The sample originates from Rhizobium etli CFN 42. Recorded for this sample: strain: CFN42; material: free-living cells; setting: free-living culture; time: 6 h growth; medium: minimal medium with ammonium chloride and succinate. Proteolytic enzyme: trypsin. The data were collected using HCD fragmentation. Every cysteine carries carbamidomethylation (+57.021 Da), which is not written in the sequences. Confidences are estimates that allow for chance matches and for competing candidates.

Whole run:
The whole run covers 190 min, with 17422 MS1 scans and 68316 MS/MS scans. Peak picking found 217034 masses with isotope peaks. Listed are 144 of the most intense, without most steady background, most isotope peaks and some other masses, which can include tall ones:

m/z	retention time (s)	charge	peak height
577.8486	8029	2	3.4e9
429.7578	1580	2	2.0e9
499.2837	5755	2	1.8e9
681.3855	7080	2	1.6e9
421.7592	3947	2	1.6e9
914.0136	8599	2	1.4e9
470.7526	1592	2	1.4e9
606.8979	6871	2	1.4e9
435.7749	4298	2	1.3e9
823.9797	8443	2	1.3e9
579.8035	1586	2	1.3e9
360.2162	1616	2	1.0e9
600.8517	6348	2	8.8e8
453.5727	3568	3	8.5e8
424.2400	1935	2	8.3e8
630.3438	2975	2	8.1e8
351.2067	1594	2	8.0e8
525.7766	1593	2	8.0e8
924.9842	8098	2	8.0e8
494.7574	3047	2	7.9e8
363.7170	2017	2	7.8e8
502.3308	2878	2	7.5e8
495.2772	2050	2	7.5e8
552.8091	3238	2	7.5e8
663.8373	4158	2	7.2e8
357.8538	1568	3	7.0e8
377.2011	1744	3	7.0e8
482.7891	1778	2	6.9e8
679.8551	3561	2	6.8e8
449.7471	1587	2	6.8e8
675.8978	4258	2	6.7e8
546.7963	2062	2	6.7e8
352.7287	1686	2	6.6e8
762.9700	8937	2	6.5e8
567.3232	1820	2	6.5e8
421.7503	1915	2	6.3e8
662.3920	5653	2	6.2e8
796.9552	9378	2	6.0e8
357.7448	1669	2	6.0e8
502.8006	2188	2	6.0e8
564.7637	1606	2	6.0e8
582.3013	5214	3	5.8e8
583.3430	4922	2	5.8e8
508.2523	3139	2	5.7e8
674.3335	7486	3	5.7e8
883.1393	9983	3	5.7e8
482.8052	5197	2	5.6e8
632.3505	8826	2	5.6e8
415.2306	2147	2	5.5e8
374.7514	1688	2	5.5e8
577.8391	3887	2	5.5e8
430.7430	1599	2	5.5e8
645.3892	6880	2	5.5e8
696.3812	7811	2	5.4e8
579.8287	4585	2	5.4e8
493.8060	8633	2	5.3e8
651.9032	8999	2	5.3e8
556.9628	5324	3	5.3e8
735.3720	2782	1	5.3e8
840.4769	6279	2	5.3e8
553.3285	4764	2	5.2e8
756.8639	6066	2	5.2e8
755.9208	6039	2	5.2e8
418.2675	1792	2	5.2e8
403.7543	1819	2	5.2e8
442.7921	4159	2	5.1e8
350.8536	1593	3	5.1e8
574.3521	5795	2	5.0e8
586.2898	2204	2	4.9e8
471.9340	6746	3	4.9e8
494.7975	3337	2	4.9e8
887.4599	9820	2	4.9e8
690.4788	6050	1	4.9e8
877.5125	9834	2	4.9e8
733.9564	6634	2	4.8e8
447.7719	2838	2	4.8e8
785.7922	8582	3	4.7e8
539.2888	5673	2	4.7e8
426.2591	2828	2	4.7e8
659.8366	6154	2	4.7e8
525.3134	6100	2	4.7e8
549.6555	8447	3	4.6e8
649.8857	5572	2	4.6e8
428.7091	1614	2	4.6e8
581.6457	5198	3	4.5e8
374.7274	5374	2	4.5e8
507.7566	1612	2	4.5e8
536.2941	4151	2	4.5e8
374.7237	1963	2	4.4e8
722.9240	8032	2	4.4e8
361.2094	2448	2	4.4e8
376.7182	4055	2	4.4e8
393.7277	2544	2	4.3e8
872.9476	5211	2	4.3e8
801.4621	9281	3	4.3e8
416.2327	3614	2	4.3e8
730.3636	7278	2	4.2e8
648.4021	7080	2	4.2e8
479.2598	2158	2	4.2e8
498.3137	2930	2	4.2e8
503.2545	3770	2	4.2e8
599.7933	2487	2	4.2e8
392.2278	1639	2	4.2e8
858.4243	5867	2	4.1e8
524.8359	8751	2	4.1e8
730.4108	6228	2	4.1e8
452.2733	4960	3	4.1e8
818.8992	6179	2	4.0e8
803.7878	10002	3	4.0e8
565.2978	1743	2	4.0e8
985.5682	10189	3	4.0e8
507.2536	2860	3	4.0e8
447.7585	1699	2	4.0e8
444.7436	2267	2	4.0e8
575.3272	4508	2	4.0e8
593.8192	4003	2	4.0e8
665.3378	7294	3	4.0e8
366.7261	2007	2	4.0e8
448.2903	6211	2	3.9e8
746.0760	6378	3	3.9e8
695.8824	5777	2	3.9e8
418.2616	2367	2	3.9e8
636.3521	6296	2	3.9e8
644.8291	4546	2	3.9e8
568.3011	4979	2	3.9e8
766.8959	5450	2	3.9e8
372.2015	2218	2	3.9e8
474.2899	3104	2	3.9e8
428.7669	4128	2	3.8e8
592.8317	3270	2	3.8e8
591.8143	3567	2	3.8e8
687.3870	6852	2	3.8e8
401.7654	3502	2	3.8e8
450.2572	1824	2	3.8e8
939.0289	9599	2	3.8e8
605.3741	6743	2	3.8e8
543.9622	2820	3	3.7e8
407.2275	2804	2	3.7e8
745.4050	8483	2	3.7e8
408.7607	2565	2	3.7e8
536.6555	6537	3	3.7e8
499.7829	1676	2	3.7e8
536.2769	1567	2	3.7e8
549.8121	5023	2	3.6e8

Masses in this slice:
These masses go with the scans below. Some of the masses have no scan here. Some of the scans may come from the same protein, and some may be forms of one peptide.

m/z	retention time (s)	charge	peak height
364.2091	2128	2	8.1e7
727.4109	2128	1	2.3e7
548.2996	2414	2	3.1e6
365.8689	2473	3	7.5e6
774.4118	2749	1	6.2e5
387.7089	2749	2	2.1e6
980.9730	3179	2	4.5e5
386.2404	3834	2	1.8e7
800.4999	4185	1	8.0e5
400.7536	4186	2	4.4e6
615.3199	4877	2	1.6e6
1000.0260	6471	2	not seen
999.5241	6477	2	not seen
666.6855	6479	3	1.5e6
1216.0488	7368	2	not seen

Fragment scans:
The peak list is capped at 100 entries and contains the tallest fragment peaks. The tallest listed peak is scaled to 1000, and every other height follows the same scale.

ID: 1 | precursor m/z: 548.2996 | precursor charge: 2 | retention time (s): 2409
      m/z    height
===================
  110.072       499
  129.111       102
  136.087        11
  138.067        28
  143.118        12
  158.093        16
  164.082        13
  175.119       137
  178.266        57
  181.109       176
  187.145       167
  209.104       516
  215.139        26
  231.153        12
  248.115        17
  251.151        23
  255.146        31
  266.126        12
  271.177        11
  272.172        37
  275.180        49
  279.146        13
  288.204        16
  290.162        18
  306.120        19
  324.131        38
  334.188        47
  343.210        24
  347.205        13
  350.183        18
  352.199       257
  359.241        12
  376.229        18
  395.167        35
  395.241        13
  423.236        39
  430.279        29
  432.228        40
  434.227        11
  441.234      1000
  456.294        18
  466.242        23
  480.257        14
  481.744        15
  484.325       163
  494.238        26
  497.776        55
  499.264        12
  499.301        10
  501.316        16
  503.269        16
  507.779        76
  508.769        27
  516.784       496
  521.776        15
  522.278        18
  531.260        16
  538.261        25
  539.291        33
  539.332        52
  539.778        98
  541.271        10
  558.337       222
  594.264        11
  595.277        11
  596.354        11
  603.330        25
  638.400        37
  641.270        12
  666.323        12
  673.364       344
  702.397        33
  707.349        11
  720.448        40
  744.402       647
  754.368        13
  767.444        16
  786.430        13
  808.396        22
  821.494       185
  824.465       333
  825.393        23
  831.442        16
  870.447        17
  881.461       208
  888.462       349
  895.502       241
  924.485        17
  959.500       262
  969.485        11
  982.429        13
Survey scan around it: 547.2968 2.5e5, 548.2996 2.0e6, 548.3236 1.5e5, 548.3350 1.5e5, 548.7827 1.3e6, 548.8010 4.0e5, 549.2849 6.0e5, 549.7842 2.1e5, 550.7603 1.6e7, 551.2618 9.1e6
Top hit: HLTAENLAAR
Confidence: good
Alternative assignments: nothing close
Marked peaks: 175.119 [y1]; 430.279 [y4]; 673.364 [y6]; 744.402 [y7]; 251.151 [b2]; 352.199 [b3]; 423.236 [b4]; 666.323 [b6]; 158.093 [y1-NH3]; 334.188 [b3-H2O]; 395.241 [a4]; 539.291 [parent-H2O²⁺]; 110.072 [H immonium]
Apparently also in the isolation window: HAGEVM[+15.9949]LAPR (2+), giving 209.104 [b2]; 266.126 [b3]; 272.172 [y2]; 343.210 [y3]; 395.167 [b4]; 456.294 [y4]; 494.238 [b5]; 603.330 [y5]; 641.270 [b6]; 702.397 [y6]; 825.393 [b8]; 831.442 [y7]; 888.462 [y8]; 959.500 [y9]

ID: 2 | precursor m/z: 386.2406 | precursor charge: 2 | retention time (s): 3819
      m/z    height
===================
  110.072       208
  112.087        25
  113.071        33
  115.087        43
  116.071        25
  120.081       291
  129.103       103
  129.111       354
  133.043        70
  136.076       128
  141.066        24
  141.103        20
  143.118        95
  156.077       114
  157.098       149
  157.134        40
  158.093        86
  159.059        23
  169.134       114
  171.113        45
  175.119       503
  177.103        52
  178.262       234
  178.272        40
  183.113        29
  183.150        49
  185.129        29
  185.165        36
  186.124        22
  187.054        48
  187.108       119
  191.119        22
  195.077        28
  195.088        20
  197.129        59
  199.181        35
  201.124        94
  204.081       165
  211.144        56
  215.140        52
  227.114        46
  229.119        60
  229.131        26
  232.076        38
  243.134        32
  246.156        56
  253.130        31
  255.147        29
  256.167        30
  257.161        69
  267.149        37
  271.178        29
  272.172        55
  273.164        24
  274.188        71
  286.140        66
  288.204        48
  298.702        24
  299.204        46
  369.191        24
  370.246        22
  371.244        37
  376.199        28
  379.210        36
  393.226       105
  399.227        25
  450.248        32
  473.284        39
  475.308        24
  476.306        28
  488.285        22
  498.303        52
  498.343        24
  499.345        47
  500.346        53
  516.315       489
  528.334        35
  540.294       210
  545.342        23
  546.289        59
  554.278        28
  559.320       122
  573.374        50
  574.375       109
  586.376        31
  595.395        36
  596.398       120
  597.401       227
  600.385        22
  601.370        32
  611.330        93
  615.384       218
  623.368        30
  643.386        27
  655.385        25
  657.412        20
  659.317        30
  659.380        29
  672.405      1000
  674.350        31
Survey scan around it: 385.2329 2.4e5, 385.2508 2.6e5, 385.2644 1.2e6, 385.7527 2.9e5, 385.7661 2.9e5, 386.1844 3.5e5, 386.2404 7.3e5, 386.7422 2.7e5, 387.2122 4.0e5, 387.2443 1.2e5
Top hit: VGVEIVR
Confidence: fair
Alternative assignments: nothing close
Marked peaks: 175.119 [y1]; 274.188 [y2]; 516.315 [y4]; 615.384 [y5]; 672.405 [y6]; 157.098 [b2]; 256.167 [b3]; 158.093 [y1-NH3]; 257.161 [y2-NH3]; 370.246 [y3-NH3]; 498.303 [y4-H2O]; 655.385 [y6-NH3]; 129.103 [a2]; 286.140 [internal GVE]; 399.227 [internal GVEI]; 112.087 [R-NH3 immonium]

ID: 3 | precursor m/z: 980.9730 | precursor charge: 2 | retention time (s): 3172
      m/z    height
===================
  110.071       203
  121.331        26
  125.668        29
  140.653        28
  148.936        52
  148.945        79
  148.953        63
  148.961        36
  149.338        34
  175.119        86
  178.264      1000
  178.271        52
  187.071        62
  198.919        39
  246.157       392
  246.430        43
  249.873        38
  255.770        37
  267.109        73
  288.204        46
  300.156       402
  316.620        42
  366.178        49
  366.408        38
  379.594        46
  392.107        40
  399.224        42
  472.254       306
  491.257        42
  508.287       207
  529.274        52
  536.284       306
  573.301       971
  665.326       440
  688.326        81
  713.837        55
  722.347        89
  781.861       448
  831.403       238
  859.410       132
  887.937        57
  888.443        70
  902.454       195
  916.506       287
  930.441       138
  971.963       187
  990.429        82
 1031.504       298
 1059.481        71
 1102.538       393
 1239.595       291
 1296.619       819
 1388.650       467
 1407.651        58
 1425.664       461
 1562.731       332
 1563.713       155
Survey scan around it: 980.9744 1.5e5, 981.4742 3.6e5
Top hit: GEIVHEGHAETLDTPEAR
Confidence: firm
Alternative assignments: nothing close
Marked peaks: 175.119 [y1]; 246.157 [y2]; 472.254 [y4]; 573.301 [y5]; 688.326 [y6]; 902.454 [y8]; 1031.504 [y9]; 1102.538 [y10]; 1239.595 [y11]; 1296.619 [y12]; 1425.664 [y13]; 1562.731 [y14]; 781.861 [y14²⁺]; 831.403 [y15²⁺]; 887.937 [y16²⁺]; 187.071 [b2]; 300.156 [b3]; 399.224 [b4]; 536.284 [b5]; 665.326 [b6]; 722.347 [b7]; 859.410 [b8]; 930.441 [b9]; 1059.481 [b10]; 1388.650 [b13]; 1407.651 [y13-H2O]; 508.287 [a5]; 971.963 [parent-H2O²⁺]; 267.109 [internal HE]; 366.178 [internal VHE]; 110.071 [H immonium]; 888.443 [y16²⁺ 13C]

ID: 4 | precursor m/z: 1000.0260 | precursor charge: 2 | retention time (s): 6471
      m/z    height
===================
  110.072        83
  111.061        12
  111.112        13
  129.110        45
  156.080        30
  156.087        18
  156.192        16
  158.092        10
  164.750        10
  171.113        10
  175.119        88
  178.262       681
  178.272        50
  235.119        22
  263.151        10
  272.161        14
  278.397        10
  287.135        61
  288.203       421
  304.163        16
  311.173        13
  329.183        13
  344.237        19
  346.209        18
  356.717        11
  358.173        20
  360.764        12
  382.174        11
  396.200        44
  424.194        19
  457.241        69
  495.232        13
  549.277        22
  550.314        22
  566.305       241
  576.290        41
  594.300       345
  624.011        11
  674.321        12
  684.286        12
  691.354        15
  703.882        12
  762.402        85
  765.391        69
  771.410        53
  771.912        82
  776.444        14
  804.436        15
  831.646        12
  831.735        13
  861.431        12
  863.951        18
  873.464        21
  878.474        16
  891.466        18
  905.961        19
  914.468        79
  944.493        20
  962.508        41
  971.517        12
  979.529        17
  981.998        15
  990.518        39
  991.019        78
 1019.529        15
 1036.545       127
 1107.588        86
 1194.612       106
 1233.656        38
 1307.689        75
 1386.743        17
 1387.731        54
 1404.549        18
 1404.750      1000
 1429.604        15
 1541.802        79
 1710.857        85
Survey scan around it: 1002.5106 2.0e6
Top hit: AVTGQHPLSAGTITFNDIR as its M+1 isotope
Confidence: firm
Alternative assignments: nothing close
Marked peaks: 175.119 [y1]; 288.203 [y2]; 765.391 [y6]; 878.474 [y7]; 979.529 [y8]; 1036.545 [y9]; 1107.588 [y10]; 1194.612 [y11]; 1307.689 [y12]; 1404.750 [y13]; 1541.802 [y14]; 771.410 [y14²⁺]; 863.951 [y16²⁺]; 914.468 [y17²⁺]; 171.113 [b2]; 272.161 [b3]; 329.183 [b4]; 457.241 [b5]; 594.300 [b6]; 691.354 [b7]; 804.436 [b8]; 891.466 [b9]; 962.508 [b10]; 1019.529 [b11]; 1233.656 [b13]; 1710.857 [b17]; 158.092 [y1-NH3]; 1386.743 [y13-H2O]; 1387.731 [y13-NH3]; 762.402 [y14-H2O²⁺]; 905.961 [y17-NH3²⁺]; 311.173 [b4-H2O]; 576.290 [b6-H2O]; 674.321 [b7-NH3]; 873.464 [b9-H2O]; 944.493 [b10-H2O]; 566.305 [a6]; 776.444 [a8]; 990.518 [parent-H2O²⁺]; 991.019 [parent-NH3²⁺]; 235.119 [internal HP]; 287.135 [internal TGQ]; 424.194 [internal TGQH]; 110.072 [H immonium]; 771.912 [y14²⁺ 13C]

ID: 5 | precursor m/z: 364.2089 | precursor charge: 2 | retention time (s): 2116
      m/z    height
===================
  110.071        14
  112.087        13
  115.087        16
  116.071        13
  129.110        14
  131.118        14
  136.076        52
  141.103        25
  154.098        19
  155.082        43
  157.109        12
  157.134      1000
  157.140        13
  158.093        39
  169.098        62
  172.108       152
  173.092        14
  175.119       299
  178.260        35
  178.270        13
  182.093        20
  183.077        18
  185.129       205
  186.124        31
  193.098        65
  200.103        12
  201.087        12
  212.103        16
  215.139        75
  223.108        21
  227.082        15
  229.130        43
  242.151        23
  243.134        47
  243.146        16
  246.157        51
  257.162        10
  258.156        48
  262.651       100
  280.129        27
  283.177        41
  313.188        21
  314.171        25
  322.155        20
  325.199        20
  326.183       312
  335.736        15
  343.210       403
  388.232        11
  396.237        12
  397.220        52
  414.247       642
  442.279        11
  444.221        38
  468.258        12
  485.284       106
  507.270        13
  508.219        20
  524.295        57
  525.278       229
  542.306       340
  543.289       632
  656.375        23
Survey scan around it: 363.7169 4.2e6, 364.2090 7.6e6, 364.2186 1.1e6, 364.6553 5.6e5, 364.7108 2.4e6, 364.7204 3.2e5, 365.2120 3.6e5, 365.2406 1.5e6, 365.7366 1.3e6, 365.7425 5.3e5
Top hit: ALEAPAR
Confidence: firm
Alternative assignments: nothing close
Marked peaks: 175.119 [y1]; 246.157 [y2]; 343.210 [y3]; 414.247 [y4]; 543.289 [y5]; 656.375 [y6]; 185.129 [b2]; 314.171 [b3]; 157.109 [y1-H2O]; 158.093 [y1-NH3]; 229.130 [y2-NH3]; 325.199 [y3-H2O]; 326.183 [y3-NH3]; 396.237 [y4-H2O]; 397.220 [y4-NH3]; 525.278 [y5-H2O]; 157.134 [a2]; 141.103 [internal AP-CO]; 169.098 [internal AP]; 173.092 [internal EA-CO]; 183.077 [internal EA-H2O]; 201.087 [internal EA]; 215.139 [internal LE-CO]; 243.134 [internal LE]; 112.087 [R-NH3 immonium]

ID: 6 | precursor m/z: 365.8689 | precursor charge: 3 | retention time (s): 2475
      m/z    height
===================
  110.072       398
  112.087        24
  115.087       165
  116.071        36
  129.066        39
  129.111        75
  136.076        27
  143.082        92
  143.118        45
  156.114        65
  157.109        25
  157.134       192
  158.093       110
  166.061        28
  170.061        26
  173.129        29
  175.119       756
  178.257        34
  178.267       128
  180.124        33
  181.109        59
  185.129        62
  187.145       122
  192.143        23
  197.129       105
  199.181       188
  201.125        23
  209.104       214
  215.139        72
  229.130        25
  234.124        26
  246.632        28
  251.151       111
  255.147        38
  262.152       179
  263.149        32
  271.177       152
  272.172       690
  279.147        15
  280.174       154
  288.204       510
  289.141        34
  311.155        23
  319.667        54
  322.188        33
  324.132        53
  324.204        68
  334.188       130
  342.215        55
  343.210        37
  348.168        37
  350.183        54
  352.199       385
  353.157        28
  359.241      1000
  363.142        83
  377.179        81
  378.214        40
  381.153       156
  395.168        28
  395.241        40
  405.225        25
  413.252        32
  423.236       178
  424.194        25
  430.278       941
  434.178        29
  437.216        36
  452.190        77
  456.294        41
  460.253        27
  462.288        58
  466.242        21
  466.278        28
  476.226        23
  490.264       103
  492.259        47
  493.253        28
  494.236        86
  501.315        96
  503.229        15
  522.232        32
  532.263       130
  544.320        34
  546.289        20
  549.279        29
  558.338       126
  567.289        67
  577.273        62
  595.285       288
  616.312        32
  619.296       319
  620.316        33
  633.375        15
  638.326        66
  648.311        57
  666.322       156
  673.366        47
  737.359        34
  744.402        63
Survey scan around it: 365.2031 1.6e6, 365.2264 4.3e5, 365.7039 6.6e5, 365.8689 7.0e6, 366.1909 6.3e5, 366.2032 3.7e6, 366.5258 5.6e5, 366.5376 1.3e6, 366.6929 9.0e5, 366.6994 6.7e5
Top hit: HLTAENALAR
Confidence: tentative
Alternative assignments: HLTAENLAAR (speculative)
Marked peaks for the leading candidate: 175.119 [y1]; 359.241 [y3]; 180.124 [y3²⁺]; 430.278 [y4]; 544.320 [y5]; 673.366 [y6]; 744.402 [y7]; 251.151 [b2]; 352.199 [b3]; 423.236 [b4]; 666.322 [b6]; 737.359 [b7]; 157.109 [y1-H2O]; 158.093 [y1-NH3]; 229.130 [y2-NH3]; 342.215 [y3-NH3]; 413.252 [y4-NH3]; 334.188 [b3-H2O]; 405.225 [b4-H2O]; 648.311 [b6-H2O]; 324.204 [a3]; 395.241 [a4]; 638.326 [a6]; 157.134 [internal AL-CO]; 185.129 [internal AL]; 187.145 [internal LT-CO]; 197.129 [internal LT-H2O]; 215.139 [internal LT]; 110.072 [H immonium]; 112.087 [R-NH3 immonium]

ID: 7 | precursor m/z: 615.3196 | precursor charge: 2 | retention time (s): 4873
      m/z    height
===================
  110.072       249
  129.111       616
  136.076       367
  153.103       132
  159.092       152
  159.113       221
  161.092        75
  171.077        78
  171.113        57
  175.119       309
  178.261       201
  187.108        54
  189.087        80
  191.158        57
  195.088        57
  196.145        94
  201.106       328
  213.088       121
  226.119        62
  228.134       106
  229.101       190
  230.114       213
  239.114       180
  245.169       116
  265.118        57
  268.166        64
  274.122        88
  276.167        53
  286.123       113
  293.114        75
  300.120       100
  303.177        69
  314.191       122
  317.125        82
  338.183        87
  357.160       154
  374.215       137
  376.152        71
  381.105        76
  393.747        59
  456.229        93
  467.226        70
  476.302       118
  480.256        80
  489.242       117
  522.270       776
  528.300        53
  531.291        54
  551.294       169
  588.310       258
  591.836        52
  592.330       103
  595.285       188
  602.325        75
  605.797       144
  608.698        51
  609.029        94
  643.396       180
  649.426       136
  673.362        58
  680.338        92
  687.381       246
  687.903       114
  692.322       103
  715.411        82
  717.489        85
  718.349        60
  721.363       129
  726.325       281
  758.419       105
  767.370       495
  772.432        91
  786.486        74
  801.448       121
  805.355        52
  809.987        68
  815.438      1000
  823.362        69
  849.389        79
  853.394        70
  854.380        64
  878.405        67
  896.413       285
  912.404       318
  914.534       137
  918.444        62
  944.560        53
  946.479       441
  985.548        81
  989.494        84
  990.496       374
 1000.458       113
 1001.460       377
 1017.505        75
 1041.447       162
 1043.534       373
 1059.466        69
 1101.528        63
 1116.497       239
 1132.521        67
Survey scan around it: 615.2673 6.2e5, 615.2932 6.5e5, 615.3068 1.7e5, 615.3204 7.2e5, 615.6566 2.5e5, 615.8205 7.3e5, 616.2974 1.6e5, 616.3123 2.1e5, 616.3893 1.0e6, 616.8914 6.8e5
Top hit: SVPMGAVVDQAR
Confidence: firm
Alternative assignments: nothing close
Marked peaks: 175.119 [y1]; 374.215 [y3]; 489.242 [y4]; 588.310 [y5]; 687.381 [y6]; 758.419 [y7]; 815.438 [y8]; 946.479 [y9]; 1043.534 [y10]; 522.270 [y10²⁺]; 187.108 [b2]; 159.113 [a2]; 228.134 [internal GAV]; 286.123 [internal PMG]; 357.160 [internal PMGA]; 456.229 [internal PMGAV]

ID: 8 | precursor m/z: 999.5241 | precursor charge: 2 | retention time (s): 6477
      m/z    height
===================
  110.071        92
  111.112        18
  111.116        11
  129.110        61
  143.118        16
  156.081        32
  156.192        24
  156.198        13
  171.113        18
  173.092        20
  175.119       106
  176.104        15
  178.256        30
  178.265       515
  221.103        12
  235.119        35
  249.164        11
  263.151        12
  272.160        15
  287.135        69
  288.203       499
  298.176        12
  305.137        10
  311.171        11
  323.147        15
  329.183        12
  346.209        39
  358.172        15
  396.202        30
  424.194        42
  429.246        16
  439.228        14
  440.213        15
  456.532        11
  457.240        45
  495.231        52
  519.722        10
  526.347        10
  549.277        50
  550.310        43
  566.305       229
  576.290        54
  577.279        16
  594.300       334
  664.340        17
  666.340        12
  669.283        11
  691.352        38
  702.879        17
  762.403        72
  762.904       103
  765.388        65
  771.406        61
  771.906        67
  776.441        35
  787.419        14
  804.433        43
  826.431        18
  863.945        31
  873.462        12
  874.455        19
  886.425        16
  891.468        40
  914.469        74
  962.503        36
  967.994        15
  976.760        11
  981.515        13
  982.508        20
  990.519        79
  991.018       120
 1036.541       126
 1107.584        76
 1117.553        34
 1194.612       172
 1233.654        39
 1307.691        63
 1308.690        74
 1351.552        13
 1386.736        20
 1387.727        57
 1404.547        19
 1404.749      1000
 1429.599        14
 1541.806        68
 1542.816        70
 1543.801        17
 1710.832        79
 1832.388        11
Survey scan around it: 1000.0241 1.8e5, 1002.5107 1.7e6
Top hit: AVTGQHPLSAGTITFNDIR
Confidence: firm
Alternative assignments: nothing close
Marked peaks: 175.119 [y1]; 288.203 [y2]; 664.340 [y5]; 765.388 [y6]; 1036.541 [y9]; 1107.584 [y10]; 1194.612 [y11]; 1307.691 [y12]; 1404.749 [y13]; 702.879 [y13²⁺]; 1541.806 [y14]; 771.406 [y14²⁺]; 863.945 [y16²⁺]; 914.469 [y17²⁺]; 171.113 [b2]; 272.160 [b3]; 329.183 [b4]; 457.240 [b5]; 594.300 [b6]; 691.352 [b7]; 804.433 [b8]; 891.468 [b9]; 962.503 [b10]; 1233.654 [b13]; 1710.832 [b17]; 1386.736 [y13-H2O]; 1387.727 [y13-NH3]; 762.403 [y14-H2O²⁺]; 826.431 [y15-H2O²⁺]; 311.171 [b4-H2O]; 439.228 [b5-H2O]; 440.213 [b5-NH3]; 576.290 [b6-H2O]; 577.279 [b6-NH3]; 873.462 [b9-H2O]; 143.118 [a2]; 429.246 [a5]; 566.305 [a6]; 776.441 [a8]; 990.519 [parent-H2O²⁺]; 991.018 [parent-NH3²⁺]; 235.119 [internal HP]; 287.135 [internal TGQ]; 298.176 [internal PLS]; 323.147 [internal GQH]; 424.194 [internal TGQH]; 110.071 [H immonium]; 762.904 [y14-H2O²⁺ 13C]; 771.906 [y14²⁺ 13C]; 1308.690 [y12 13C]; 1542.816 [y14 13C]

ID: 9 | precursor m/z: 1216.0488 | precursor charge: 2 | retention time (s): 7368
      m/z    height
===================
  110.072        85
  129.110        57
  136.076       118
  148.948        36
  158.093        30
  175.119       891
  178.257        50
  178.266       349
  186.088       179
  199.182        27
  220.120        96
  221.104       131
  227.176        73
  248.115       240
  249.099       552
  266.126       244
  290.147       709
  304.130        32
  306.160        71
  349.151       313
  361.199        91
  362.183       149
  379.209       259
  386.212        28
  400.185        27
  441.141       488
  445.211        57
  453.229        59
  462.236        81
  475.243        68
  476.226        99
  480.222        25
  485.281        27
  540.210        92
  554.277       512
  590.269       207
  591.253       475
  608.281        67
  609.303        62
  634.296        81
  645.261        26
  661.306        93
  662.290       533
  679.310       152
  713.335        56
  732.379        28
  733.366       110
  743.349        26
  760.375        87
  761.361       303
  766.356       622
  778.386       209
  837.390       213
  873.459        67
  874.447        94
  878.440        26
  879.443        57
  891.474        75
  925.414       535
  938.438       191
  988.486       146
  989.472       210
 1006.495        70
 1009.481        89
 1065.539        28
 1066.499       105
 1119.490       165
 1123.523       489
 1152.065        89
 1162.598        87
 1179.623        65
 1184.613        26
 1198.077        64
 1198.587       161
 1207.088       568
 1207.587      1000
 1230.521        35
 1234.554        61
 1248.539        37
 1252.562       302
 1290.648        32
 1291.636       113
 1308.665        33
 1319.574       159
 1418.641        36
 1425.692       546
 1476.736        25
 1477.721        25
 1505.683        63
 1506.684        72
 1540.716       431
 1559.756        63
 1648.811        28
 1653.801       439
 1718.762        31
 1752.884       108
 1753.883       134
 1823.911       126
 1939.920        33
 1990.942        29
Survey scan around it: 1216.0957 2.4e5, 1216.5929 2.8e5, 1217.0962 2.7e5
Top hit: unidentified

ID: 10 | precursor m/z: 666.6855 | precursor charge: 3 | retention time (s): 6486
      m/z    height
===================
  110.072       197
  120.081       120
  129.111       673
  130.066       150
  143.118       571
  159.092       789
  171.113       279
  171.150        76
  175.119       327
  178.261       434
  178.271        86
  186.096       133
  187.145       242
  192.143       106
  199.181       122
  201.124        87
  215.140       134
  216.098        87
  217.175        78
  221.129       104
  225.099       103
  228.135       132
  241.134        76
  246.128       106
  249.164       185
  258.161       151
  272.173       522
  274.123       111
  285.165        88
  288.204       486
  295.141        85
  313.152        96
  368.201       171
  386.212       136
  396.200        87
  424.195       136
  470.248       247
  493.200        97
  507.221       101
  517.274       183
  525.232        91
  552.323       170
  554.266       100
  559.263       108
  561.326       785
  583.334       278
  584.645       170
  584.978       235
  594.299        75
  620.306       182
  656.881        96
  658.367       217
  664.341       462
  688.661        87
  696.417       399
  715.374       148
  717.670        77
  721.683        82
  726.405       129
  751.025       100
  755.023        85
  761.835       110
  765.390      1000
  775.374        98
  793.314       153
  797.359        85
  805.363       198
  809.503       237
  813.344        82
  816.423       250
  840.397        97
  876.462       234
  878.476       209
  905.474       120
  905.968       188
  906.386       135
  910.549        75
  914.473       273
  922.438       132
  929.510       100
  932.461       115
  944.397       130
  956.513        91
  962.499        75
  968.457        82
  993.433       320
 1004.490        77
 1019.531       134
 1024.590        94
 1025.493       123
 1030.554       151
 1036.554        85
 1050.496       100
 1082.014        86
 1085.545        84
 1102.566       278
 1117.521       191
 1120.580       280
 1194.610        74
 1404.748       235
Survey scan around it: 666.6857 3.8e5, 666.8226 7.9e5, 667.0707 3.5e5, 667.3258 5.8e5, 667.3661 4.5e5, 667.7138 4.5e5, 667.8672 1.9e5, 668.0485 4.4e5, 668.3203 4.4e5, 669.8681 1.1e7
The same neutral mass as scan 8, in a different charge state and at about the same time. The peaks in common include scan 8's y1, y2, y5, y6, y9, y11, y13 and y17²⁺.
Top hit: AVTGQHPLSAGTITFNDIR
Confidence: firm
Alternative assignments: nothing close
Marked peaks: 175.119 [y1]; 288.204 [y2]; 517.274 [y4]; 664.341 [y5]; 765.390 [y6]; 878.476 [y7]; 1036.554 [y9]; 1194.610 [y11]; 1404.748 [y13]; 914.473 [y17²⁺]; 171.113 [b2]; 594.299 [b6]; 962.499 [b10]; 1019.531 [b11]; 1120.580 [b12]; 905.474 [y17-H2O²⁺]; 905.968 [y17-NH3²⁺]; 1102.566 [b12-H2O]; 143.118 [a2]; 216.098 [internal SAG]; 424.195 [internal TGQH]; 110.072 [H immonium]; 120.081 [F immonium]

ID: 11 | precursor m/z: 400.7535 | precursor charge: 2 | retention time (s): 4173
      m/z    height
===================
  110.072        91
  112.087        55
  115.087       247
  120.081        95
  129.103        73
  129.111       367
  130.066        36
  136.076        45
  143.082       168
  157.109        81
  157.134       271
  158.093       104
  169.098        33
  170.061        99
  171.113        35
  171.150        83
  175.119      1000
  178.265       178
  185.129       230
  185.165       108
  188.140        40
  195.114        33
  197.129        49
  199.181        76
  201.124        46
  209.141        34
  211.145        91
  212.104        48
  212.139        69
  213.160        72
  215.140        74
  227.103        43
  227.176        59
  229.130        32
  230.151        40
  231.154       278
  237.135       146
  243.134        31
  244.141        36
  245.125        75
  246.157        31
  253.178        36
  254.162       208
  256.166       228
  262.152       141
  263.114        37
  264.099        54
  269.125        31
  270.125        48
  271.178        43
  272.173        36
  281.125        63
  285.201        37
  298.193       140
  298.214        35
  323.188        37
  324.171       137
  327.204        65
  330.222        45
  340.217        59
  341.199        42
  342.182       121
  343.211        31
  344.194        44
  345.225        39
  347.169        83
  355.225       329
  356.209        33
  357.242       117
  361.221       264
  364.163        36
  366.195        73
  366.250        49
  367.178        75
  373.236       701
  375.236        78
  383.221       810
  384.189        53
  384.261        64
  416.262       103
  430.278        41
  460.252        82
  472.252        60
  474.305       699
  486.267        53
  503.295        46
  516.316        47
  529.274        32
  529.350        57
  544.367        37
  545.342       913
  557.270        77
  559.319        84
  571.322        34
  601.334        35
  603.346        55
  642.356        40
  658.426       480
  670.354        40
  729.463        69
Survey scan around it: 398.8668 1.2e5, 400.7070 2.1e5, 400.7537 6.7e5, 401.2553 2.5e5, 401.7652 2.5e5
Top hit: AALALVSR
Confidence: firm
Alternative assignments: nothing close
Marked peaks: 175.119 [y1]; 262.152 [y2]; 361.221 [y3]; 474.305 [y4]; 545.342 [y5]; 658.426 [y6]; 729.463 [y7]; 143.082 [b2]; 256.166 [b3]; 327.204 [b4]; 157.109 [y1-H2O]; 158.093 [y1-NH3]; 244.141 [y2-H2O]; 245.125 [y2-NH3]; 343.211 [y3-H2O]; 344.194 [y3-NH3]; 115.087 [a2]; 298.214 [internal LAL]; 112.087 [R-NH3 immonium]

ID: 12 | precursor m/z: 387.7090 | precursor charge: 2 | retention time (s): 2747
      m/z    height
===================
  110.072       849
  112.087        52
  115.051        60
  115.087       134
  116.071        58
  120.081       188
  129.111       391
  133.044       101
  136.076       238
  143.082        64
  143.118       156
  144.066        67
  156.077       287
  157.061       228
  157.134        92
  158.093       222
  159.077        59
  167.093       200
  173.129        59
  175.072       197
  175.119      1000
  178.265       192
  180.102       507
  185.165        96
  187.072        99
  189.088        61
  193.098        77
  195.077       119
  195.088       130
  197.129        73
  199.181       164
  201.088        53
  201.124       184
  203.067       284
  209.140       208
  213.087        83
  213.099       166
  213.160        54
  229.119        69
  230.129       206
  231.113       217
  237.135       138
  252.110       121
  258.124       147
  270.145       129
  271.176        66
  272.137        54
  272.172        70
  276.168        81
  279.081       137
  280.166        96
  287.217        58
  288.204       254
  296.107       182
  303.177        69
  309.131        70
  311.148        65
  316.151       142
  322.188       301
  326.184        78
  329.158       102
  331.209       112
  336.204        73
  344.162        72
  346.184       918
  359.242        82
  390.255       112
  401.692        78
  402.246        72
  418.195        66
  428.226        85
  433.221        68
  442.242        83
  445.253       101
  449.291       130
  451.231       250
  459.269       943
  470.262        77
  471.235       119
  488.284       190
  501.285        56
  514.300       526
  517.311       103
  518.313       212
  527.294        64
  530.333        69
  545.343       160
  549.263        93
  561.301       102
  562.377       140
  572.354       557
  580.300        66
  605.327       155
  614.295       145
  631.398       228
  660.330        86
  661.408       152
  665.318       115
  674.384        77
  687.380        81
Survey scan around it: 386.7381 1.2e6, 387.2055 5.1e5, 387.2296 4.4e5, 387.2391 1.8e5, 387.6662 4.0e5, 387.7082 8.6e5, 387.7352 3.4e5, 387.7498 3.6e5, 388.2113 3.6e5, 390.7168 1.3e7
Top hit: SDLLGNR
Confidence: firm
Alternative assignments: nothing close
Marked peaks: 175.119 [y1]; 346.184 [y3]; 459.269 [y4]; 572.354 [y5]; 687.380 [y6]; 203.067 [b2]; 316.151 [b3]; 158.093 [y1-NH3]; 272.137 [y2-NH3]; 329.158 [y3-NH3]; 442.242 [y4-NH3]; 175.072 [a2]; 112.087 [R-NH3 immonium]

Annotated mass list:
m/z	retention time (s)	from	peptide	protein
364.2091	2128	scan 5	ALEAPAR	groEL4
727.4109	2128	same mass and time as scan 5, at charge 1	ALEAPAR	groEL4
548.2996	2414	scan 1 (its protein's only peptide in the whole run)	HLTAENLAAR	ccmA (rests on one peptide)
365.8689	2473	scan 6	HLTAENALAR (only a guess)	-
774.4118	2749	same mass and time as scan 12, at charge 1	SDLLGNR	modA
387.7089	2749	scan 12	SDLLGNR	modA
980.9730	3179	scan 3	GEIVHEGHAETLDTPEAR	Probable urea or short-chain amide ABC transporter, ATP-binding protein (Q2K510)
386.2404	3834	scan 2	VGVEIVR (uncertain)	groEL4, if the peptide is right
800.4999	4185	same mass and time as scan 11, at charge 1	AALALVSR	modA
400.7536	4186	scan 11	AALALVSR	modA
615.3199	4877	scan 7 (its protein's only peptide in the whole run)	SVPMGAVVDQAR	Hypothetical conserved protein (Q2K387) (rests on one peptide)
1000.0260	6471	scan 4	AVTGQHPLSAGTITFNDIR as its M+1 isotope	Probable urea or short-chain amide ABC transporter, ATP-binding protein (Q2K510)
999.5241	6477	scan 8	AVTGQHPLSAGTITFNDIR	Probable urea or short-chain amide ABC transporter, ATP-binding protein (Q2K510)
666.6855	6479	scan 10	AVTGQHPLSAGTITFNDIR	Probable urea or short-chain amide ABC transporter, ATP-binding protein (Q2K510)
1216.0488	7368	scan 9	no label	-

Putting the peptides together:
- Scans 3, 4, 8 and 10: 2 peptides of Probable urea or short-chain amide ABC transporter, ATP-binding protein (RHE_CH03312, Q2K510). These scans cover residues 46-64 and 209-226 of its 231 residues.
- Scans 11 and 12: 2 peptides of Molybdenum ABC transporter, substrate-binding protein (modA, Q2K2X2). These scans cover residues 108-114 and 183-190 of its 263 residues.